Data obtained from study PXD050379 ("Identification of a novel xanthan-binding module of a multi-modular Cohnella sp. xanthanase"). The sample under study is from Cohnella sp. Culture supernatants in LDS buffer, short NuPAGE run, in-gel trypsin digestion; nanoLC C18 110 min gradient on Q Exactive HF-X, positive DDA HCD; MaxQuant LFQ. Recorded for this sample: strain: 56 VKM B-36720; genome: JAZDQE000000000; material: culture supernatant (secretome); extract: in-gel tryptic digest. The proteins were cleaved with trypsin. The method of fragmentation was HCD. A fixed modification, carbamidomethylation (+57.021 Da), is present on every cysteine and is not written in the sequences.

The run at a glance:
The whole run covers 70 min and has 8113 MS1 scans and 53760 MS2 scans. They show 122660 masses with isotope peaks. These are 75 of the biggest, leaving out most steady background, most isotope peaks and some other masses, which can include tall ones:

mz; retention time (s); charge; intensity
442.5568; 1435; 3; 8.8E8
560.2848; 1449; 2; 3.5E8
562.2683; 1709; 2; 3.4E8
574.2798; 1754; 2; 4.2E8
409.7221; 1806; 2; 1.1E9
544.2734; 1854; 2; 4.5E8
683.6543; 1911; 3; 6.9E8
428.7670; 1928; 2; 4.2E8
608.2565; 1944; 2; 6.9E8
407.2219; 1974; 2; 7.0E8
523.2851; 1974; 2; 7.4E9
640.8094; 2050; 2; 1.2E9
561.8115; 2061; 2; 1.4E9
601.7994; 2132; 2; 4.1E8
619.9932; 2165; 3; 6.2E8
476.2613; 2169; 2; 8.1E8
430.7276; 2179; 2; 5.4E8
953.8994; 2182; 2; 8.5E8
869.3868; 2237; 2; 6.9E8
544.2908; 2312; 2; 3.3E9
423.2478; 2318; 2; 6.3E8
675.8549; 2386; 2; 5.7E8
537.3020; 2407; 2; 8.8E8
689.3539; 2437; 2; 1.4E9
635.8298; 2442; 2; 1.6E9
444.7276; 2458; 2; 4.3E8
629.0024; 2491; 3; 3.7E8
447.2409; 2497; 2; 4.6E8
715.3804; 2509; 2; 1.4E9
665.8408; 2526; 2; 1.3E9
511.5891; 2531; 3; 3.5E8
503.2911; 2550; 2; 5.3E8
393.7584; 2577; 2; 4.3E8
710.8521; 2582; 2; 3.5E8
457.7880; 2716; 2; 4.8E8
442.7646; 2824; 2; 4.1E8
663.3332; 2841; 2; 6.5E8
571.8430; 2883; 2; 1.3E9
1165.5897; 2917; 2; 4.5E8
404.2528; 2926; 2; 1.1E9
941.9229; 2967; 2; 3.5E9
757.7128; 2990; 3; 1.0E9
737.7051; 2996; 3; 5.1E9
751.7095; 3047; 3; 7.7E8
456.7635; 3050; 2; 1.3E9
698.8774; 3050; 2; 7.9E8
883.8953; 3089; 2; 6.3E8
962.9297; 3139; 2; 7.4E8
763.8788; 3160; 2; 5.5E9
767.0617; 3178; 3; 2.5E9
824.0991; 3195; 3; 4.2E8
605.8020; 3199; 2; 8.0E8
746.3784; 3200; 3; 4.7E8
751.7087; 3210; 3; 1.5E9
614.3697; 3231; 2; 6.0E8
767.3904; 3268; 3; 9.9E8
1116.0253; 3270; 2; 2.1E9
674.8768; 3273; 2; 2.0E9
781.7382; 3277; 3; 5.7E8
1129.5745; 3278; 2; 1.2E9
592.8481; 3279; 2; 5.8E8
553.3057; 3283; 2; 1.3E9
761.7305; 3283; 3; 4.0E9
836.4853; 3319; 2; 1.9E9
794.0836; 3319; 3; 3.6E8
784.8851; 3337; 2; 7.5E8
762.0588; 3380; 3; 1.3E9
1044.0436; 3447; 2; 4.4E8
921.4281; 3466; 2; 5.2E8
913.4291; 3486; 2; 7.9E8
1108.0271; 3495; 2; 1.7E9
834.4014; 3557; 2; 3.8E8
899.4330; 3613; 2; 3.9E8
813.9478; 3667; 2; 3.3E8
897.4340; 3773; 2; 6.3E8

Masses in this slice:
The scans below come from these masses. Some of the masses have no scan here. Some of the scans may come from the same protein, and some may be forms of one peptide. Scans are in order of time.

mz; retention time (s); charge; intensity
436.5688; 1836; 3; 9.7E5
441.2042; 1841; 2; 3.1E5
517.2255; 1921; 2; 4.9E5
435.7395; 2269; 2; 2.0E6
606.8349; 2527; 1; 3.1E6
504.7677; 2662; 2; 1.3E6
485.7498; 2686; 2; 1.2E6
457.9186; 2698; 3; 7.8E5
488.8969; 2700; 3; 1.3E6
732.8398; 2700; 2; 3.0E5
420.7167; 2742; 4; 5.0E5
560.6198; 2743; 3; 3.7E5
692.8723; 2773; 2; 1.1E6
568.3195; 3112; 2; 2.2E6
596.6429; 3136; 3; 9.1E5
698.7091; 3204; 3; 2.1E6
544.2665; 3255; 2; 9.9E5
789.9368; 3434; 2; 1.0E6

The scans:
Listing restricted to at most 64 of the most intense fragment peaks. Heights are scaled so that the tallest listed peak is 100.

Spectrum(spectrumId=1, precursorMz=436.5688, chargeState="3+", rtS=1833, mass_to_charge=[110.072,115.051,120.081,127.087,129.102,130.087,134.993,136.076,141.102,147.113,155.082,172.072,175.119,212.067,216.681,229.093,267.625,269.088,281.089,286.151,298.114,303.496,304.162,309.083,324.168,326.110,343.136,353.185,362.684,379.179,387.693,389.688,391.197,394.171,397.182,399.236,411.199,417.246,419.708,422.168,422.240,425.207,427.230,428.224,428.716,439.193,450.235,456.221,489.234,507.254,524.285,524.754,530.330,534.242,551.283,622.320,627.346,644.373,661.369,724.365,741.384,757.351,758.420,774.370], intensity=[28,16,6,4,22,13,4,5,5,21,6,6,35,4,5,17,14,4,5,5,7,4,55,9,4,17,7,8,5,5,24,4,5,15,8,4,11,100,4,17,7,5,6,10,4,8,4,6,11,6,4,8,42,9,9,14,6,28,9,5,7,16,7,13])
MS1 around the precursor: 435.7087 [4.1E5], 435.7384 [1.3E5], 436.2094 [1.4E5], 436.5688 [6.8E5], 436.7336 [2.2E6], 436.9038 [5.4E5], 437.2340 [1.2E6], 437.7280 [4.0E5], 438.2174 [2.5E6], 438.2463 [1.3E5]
Interpretation: HSTAHLMAQAIK
How sure: confident, 99%
Competing matches: -
Annotated peaks:
  110.072 immonium H
  129.102 y1-H2O
  130.087 y1-NH3
  147.113 y1
  267.625 b5 2+
  324.168 b6 2+
  389.688 b7 2+
  397.182 b4
  425.207 b8 2+
  489.234 b9 2+
  524.754 b10 2+
  530.330 y5
  534.242 b5
  661.369 y6

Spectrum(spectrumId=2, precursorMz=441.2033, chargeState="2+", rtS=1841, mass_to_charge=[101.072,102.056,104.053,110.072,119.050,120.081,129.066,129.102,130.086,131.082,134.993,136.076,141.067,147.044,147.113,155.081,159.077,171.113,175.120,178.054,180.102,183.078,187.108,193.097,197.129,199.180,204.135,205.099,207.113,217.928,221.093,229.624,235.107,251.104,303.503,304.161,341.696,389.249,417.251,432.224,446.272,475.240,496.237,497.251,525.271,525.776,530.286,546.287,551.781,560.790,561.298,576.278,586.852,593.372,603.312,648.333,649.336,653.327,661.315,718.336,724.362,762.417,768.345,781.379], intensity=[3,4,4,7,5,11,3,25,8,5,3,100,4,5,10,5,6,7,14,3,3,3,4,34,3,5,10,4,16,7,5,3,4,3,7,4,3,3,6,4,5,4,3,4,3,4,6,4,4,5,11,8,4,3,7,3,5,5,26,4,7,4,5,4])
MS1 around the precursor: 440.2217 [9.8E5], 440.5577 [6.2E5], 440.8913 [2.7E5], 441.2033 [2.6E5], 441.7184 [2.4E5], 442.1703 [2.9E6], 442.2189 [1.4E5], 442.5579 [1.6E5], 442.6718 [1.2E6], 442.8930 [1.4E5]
Interpretation: GYDEIER
How sure: leaning, 80%
Competing matches: -
Annotated peaks:
  102.056 immonium E
  136.076 immonium Y
  175.120 y1
  193.097 a2
  221.093 b2
  304.161 y2
  417.251 y3
  546.287 y4
  661.315 y5

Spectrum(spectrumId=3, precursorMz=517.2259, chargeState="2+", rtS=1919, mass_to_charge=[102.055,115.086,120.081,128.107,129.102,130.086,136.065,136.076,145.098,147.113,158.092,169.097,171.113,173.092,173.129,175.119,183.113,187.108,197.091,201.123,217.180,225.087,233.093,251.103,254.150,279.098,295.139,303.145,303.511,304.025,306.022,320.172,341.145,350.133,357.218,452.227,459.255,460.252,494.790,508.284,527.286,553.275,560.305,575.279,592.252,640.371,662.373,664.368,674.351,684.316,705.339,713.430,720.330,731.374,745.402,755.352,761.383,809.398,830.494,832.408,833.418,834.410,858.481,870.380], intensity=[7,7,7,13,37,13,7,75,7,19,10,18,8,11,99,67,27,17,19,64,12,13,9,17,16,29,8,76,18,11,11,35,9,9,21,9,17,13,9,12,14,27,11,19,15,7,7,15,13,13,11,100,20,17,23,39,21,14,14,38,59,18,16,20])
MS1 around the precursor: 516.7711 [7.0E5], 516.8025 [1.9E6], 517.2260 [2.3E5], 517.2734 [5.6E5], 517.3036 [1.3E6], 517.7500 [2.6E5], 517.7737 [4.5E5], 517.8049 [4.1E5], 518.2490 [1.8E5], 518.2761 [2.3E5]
Interpretation: YDAMTYNR
How sure: confident, 99%
Competing matches: -
Annotated peaks:
  136.076 immonium Y
  158.092 y1-NH3
  175.119 y1
  251.103 a2
  279.098 b2
  350.133 b3
  452.227 y3
  553.275 y4
  684.316 y5
  755.352 y6
  870.380 y7

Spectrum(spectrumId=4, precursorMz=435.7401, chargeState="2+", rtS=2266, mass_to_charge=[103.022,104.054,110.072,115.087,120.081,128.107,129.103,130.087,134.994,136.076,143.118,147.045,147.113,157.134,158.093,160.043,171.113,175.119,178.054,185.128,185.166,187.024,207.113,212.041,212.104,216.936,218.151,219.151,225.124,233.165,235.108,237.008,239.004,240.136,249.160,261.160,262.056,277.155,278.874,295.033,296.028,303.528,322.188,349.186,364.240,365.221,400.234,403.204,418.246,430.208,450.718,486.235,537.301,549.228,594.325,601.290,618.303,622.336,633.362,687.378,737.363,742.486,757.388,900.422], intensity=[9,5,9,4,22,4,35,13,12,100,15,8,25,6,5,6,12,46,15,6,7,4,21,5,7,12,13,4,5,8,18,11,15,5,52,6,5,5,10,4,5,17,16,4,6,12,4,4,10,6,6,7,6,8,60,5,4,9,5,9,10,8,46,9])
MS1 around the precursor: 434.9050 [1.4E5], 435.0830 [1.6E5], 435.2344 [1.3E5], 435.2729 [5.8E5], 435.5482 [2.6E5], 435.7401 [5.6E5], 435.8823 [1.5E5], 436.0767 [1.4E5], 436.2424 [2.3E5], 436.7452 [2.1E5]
Interpretation: IYGTAFAK
How sure: confident, 99%
Competing matches: -
Annotated peaks:
  120.081 immonium F
  129.103 y1-H2O
  130.087 y1-NH3
  136.076 immonium Y
  147.113 y1
  218.151 y2
  249.160 a2
  277.155 b2
  365.221 y3
  418.246 y4-H2O
  537.301 y5
  594.325 y6
  757.388 y7

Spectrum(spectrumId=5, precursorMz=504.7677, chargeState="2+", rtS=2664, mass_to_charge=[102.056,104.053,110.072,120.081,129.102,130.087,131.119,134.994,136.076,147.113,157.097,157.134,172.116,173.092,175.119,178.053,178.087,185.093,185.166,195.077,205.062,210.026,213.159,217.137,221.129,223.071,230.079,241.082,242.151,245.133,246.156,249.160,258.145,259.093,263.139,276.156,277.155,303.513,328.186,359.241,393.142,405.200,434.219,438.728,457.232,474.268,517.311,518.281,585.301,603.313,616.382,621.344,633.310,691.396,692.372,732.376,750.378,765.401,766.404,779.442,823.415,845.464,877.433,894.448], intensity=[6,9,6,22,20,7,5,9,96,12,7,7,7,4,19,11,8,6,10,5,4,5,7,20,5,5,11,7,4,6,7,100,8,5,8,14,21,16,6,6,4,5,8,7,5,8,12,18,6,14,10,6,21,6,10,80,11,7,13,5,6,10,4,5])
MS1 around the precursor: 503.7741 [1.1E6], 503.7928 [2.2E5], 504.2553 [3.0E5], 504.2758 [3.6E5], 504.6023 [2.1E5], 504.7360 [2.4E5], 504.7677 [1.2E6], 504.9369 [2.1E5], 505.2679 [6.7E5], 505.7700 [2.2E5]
Interpretation: YIVDLEEK
How sure: confident, 99%
Competing matches: -
Annotated peaks:
  102.056 immonium E
  129.102 y1-H2O
  130.087 y1-NH3
  136.076 immonium Y
  147.113 y1
  185.166 internal IV-CO
  213.159 internal IV
  241.082 internal EE-H2O
  249.160 a2
  258.145 y2-H2O
  259.093 internal EE
  276.156 y2
  277.155 b2
  328.186 internal IVD
  405.200 y3
  457.232 internal VDLE
  518.281 y4
  633.310 y5
  732.376 y6
  845.464 y7

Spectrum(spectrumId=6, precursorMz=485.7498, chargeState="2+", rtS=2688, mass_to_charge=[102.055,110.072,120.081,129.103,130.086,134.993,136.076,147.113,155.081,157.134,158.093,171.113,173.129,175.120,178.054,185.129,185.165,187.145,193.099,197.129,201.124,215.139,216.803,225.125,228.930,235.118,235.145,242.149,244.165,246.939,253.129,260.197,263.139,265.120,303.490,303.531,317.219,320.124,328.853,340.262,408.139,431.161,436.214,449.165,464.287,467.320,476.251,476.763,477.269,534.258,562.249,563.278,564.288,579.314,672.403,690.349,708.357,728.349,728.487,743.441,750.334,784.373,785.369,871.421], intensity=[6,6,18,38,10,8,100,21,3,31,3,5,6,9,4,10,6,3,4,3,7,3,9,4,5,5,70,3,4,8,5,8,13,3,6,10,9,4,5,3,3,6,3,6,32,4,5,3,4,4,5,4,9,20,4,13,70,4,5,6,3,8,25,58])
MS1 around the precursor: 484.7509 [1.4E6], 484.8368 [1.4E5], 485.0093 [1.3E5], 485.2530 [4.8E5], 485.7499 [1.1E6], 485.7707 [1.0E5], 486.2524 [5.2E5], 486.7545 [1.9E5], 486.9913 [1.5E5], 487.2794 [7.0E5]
Interpretation: VYEDFGLK
How sure: leaning, 65%
Competing matches: VYEDFGIK - doubtful, 30%
The sequence fits with Ile and with Leu.
Annotated peaks for the leading candidate:
  102.055 immonium E
  120.081 immonium F
  129.103 y1-H2O
  130.086 y1-NH3
  136.076 immonium Y
  147.113 y1
  171.113 internal GL
  235.145 a2
  260.197 y2
  263.139 b2
  317.219 y3
  320.124 internal DFG
  408.139 internal YED
  436.214 y7 2+
  449.165 internal EDFG
  464.287 y4
  579.314 y5
  690.349 y6-H2O
  708.357 y6
  871.421 y7

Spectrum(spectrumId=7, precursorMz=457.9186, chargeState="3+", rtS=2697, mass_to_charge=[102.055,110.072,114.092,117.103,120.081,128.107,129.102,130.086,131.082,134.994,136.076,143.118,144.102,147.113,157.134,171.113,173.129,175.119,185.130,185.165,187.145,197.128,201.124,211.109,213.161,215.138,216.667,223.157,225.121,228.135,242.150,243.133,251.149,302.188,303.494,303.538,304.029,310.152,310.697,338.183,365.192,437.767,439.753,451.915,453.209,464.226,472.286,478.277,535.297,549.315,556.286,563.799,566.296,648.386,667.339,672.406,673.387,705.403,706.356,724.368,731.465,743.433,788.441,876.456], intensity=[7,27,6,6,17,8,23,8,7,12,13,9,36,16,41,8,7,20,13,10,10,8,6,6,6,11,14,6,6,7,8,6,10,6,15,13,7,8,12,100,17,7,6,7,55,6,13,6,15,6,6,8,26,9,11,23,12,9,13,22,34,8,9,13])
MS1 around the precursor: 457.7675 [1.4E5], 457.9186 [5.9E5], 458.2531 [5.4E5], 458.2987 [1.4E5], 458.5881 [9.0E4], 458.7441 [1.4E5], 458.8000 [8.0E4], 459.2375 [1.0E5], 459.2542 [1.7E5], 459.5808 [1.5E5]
Interpretation: VQHLGLGTLDYR
How sure: confident, 99%
Competing matches: -
Annotated peaks:
  110.072 immonium H
  136.076 immonium Y
  143.118 internal LG-CO
  171.113 internal LG
  175.119 y1
  187.145 internal TL-CO
  197.128 internal TL-H2O
  211.109 b2-NH3
  215.138 internal TL
  223.157 internal HL-CO
  228.135 b2
  251.149 internal HL
  338.183 y2
  365.192 b3
  451.915 prec-H2O 3+
  453.209 y3
  478.277 b4
  535.297 b5
  563.799 y10-H2O 2+
  566.296 y4
  648.386 b6
  667.339 y5
  705.403 b7
  706.356 y6-H2O
  724.368 y6
  788.441 b8-H2O
  876.456 y8-H2O

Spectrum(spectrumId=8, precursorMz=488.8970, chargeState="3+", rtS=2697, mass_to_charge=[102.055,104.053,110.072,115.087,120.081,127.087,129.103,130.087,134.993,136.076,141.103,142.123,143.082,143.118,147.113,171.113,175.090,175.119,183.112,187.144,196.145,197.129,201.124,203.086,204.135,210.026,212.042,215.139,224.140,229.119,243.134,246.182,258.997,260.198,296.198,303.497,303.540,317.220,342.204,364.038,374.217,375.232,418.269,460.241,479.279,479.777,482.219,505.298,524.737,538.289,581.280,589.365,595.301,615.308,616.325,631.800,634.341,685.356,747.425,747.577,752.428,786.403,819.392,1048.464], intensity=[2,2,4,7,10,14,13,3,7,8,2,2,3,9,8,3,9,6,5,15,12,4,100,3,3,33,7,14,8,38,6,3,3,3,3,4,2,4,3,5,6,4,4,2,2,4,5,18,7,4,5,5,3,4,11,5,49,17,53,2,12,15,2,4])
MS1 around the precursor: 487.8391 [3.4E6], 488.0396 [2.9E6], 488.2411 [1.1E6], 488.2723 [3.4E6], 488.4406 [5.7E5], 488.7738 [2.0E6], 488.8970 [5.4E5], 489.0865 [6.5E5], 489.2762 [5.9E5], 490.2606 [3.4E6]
Interpretation: AMTLNDSHIFCR
How sure: fairly confident, 90%
Competing matches: -
Annotated peaks:
  104.053 immonium M
  110.072 immonium H
  120.081 immonium F
  175.090 a2
  175.119 y1
  203.086 b2
  482.219 y3
  524.737 y8 2+
  581.280 y9 2+
  595.301 y4
  631.800 y10 2+
  819.392 y6
  1048.464 y8
Likely interfering peptide: DLIESTGLK [z=2] - y1 147.113, b2 229.119, y2 260.198, y3 317.220, b3 342.204, y4 418.269, y5 505.298, y6 634.341, y7 747.425

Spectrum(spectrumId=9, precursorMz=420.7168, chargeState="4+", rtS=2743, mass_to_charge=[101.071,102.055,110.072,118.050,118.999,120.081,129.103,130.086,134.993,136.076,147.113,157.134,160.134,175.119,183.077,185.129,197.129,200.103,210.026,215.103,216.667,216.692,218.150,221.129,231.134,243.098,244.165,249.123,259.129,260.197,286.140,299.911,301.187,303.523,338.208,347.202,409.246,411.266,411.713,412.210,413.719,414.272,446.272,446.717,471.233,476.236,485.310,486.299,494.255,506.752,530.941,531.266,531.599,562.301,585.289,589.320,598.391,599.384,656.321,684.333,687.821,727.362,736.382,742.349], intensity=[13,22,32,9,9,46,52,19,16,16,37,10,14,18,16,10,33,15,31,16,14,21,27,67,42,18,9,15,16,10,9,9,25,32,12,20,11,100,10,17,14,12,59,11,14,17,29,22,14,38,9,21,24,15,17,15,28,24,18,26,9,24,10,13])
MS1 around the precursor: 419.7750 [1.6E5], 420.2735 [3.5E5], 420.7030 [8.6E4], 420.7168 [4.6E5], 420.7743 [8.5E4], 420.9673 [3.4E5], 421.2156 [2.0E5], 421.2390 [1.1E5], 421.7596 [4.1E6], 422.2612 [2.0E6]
Interpretation: AQLDEHLHFLEEAK
How sure: confident, 99%
Competing matches: -
Annotated peaks:
  101.071 immonium Q
  102.055 immonium E
  110.072 immonium H
  120.081 immonium F
  129.103 y1-H2O
  130.086 y1-NH3
  147.113 y1
  183.077 b2-NH3
  200.103 b2
  218.150 y2
  476.236 y4
  494.255 y12 3+
  562.301 y9 2+
  589.320 y5
  684.333 y11 2+
  736.382 y6

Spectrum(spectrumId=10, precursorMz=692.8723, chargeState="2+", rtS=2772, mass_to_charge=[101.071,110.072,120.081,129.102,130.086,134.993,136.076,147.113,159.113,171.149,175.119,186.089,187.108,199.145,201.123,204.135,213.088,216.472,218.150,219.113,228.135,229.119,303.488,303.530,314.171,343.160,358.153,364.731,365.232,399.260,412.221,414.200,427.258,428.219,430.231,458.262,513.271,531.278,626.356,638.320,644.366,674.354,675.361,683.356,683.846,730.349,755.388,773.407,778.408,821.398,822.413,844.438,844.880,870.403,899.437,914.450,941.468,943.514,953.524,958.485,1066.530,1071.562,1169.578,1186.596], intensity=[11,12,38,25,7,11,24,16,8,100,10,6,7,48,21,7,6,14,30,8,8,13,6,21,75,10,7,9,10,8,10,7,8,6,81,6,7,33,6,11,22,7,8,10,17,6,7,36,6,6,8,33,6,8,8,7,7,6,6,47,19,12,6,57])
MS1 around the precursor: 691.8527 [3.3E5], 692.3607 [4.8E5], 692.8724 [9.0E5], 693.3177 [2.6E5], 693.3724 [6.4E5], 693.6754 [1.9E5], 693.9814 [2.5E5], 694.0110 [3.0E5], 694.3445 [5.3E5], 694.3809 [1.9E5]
Interpretation: VVDLNAELTPDAK
How sure: confident, 99%
Competing matches: -
Annotated peaks:
  129.102 y1-H2O
  130.086 y1-NH3
  147.113 y1
  171.149 a2
  186.089 internal NA
  199.145 b2
  201.123 y2-NH3
  213.088 internal PD
  218.150 y2
  228.135 internal LN
  229.119 internal DL
  314.171 b3
  343.160 internal DLN
  399.260 a4
  412.221 y4-H2O
  414.200 internal DLNA
  427.258 b4
  430.231 y4
  513.271 y5-H2O
  531.278 y5
  626.356 y6-H2O
  644.366 y6
  755.388 y7-H2O
  773.407 y7
  844.438 y8
  941.468 y9-NH3
  958.485 y9
  1071.562 y10
  1169.578 y11-NH3
  1186.596 y11

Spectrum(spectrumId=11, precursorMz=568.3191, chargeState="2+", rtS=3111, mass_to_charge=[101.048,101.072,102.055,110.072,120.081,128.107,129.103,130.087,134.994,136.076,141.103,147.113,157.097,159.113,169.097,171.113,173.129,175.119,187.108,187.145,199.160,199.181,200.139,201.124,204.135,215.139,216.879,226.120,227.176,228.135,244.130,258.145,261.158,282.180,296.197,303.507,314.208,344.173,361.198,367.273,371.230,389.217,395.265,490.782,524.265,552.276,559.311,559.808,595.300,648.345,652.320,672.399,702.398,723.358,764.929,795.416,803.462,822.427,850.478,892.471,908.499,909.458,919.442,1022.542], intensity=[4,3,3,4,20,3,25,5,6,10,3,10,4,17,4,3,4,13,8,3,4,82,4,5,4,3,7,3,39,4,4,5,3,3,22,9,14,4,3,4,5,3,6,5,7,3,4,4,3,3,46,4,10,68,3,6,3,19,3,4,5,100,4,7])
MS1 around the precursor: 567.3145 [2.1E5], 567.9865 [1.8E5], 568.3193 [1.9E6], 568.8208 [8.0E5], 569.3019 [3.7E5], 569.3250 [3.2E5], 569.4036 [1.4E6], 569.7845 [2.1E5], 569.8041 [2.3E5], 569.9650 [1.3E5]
Interpretation: LLSVAGAYWR
How sure: confident, 99%
Competing matches: -
Annotated peaks:
  136.076 immonium Y
  159.113 internal SV-CO
  169.097 internal SV-H2O
  171.113 internal VA
  173.129 internal LS-CO
  175.119 y1
  187.108 internal SV
  199.181 a2
  201.124 internal LS
  227.176 b2
  228.135 internal VAG
  258.145 internal SVA
  296.197 b3-H2O
  314.208 b3
  344.173 y2-NH3
  361.198 y2
  371.230 internal LSVA
  395.265 b4-H2O
  524.265 y3
  559.311 prec-H2O 2+
  559.808 prec-NH3 2+
  595.300 y4
  652.320 y5
  723.358 y6
  822.427 y7
  909.458 y8
  1022.542 y9

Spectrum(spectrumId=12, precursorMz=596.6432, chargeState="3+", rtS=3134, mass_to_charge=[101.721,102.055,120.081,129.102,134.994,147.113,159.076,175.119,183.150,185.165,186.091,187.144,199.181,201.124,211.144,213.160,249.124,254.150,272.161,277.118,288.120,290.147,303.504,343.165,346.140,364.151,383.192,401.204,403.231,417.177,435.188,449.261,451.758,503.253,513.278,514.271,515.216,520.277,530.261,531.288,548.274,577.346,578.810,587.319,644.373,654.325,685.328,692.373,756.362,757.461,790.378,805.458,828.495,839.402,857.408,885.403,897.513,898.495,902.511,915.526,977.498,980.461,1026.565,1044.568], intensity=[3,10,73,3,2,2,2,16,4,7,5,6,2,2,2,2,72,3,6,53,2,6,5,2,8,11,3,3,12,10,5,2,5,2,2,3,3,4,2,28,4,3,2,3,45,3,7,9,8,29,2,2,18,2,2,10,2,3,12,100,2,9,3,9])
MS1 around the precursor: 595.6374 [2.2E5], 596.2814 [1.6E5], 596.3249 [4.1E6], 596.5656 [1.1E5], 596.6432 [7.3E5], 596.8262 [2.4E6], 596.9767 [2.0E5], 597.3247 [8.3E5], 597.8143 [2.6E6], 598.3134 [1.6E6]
Interpretation: RGEGDIGAEPIDAFIAR selected as M+1
How sure: confident, 99%
Competing matches: -
Annotated peaks:
  102.055 immonium E
  120.081 immonium F
  175.119 y1
  343.165 b7 2+
  403.231 y7 2+
  451.758 y8 2+
  515.216 b5
  548.274 b11 2+
  577.346 y5
  685.328 b7
  692.373 y6
  756.362 b8
  805.458 y7
  857.408 a9
  885.403 b9
  902.511 y8

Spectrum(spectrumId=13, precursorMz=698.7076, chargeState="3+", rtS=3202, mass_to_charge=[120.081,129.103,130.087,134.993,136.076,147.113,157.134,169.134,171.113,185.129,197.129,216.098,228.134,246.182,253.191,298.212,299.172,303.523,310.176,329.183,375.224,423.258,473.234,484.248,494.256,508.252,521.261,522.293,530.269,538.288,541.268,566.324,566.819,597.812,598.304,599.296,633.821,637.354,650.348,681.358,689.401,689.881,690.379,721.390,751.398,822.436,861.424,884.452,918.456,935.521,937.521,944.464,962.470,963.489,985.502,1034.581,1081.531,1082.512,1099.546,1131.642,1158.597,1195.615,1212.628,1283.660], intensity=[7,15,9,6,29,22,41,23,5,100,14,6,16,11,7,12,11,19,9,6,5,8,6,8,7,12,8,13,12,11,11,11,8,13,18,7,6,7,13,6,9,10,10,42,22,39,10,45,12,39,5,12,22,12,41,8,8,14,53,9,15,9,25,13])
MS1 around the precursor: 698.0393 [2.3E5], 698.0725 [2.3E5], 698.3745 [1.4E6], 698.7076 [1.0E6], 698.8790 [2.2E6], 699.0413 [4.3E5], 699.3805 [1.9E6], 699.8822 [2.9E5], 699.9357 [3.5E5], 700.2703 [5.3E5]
Interpretation: LGYQHVYTPVLANVDLYK selected as M+1
How sure: confident, 99%
Competing matches: -
Annotated peaks:
  129.103 y1-H2O
  130.087 y1-NH3
  136.076 immonium Y
  147.113 y1
  171.113 b2
  299.172 internal LAN
  310.176 y2
  423.258 y3
  473.234 b8-NH3 2+
  521.261 y4-NH3
  530.269 b9 2+
  538.288 y4
  566.324 y10 2+
  599.296 b5
  637.354 y5
  751.398 y6
  822.436 y7
  861.424 b7
  935.521 y8
  944.464 b8-H2O
  962.470 b8
  1034.581 y9
  1131.642 y10
  1158.597 b10

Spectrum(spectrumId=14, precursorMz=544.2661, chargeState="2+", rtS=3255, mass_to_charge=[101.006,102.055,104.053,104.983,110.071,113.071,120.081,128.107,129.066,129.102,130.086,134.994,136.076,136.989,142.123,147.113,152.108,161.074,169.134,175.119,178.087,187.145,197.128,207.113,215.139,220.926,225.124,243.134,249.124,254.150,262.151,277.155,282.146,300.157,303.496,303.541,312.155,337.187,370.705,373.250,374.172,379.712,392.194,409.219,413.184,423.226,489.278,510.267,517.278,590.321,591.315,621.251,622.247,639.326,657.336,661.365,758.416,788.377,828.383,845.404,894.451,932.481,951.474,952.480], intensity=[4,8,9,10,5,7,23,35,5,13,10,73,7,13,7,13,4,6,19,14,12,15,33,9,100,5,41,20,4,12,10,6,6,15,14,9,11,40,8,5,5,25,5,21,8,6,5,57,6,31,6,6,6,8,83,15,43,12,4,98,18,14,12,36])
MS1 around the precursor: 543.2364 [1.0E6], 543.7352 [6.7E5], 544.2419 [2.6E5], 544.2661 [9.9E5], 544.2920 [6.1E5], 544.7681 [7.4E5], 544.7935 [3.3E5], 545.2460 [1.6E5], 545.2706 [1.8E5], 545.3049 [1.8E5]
Interpretation: ELGMFTFSR
How sure: confident, 99%
Competing matches: -
Annotated peaks:
  102.055 a1
  104.053 immonium M
  120.081 immonium F
  175.119 y1
  215.139 a2
  225.124 b2-H2O
  243.134 b2
  249.124 internal FT
  262.151 y2
  282.146 b3-H2O
  300.157 b3
  392.194 y3-NH3
  409.219 y3
  413.184 b4-H2O
  510.267 y4
  639.326 y5-H2O
  657.336 y5
  788.377 y6
  845.404 y7

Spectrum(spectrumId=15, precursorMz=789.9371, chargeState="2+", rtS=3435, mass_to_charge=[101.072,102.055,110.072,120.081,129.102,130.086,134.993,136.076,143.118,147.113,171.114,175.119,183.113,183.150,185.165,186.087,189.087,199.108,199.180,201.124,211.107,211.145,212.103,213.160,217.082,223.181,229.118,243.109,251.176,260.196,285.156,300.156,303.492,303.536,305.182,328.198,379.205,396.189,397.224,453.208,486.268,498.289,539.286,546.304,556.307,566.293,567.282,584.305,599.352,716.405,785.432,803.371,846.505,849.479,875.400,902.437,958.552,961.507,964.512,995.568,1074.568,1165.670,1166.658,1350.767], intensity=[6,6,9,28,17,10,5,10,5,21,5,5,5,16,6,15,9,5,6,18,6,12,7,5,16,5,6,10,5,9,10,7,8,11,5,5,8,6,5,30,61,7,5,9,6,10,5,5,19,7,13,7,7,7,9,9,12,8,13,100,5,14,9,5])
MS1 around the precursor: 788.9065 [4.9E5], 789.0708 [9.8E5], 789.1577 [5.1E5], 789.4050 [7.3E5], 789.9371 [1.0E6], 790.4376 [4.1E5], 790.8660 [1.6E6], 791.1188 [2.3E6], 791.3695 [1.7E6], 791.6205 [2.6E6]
Interpretation: EVGQGLPLWLPNGAK
How sure: confident, 99%
Competing matches: -
Annotated peaks:
  101.072 immonium Q
  102.055 a1
  129.102 y1-H2O
  130.086 y1-NH3
  143.118 internal GL-CO
  147.113 y1
  171.114 internal GL
  183.150 internal LP-CO
  186.087 internal GQ
  201.124 a2
  211.107 b2-H2O
  211.145 internal LP
  212.103 internal PN
  229.118 b2
  243.109 internal GQG
  285.156 internal VGQ
  396.189 b4-H2O
  397.224 internal PLW
  453.208 b5-H2O
  486.268 y5
  498.289 y9 2+
  556.307 a6
  566.293 b6-H2O
  567.282 b6-NH3
  584.305 b6
  599.352 y6
  785.432 y7
  995.568 y9
  1165.670 y11
  1350.767 y13

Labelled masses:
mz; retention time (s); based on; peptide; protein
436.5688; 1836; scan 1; HSTAHLMAQAIK; thrS
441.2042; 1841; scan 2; GYDEIER (uncertain); murA, if the peptide is right
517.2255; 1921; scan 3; YDAMTYNR; Aldo/keto reductase (A0ABT6TQE8)
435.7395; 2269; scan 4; IYGTAFAK; thrS
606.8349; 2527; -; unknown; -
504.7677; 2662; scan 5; YIVDLEEK; thrS
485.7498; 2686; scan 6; VYEDFGLK (I or L uncertain); thrS
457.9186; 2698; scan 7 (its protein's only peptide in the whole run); VQHLGLGTLDYR; rnc (rests on one peptide)
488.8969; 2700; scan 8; AMTLNDSHIFCR; thrS
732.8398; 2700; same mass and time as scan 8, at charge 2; AMTLNDSHIFCR; thrS
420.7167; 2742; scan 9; AQLDEHLHFLEEAK; thrS
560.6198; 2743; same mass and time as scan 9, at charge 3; AQLDEHLHFLEEAK; thrS
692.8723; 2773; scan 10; VVDLNAELTPDAK; thrS
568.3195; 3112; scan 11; LLSVAGAYWR; thrS
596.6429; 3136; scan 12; RGEGDIGAEPIDAFIAR selected as M+1; thrS
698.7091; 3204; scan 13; LGYQHVYTPVLANVDLYK selected as M+1; thrS
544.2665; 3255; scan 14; ELGMFTFSR; thrS
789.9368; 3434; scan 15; EVGQGLPLWLPNGAK; thrS

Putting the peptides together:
- Scans 1, 4, 5, 6, 8, 9, 10, 11, 12, 13, 14 and 15: 12 peptides of Threonine--tRNA ligase (thrS, A0ABT6TCU4, Cohnella hashimotonis). These scans cover residues 45-57, 74-85, 200-209, 220-227, 229-242, 252-275, 283-308, 382-393, 411-418 and 619-635 of its 646 residues.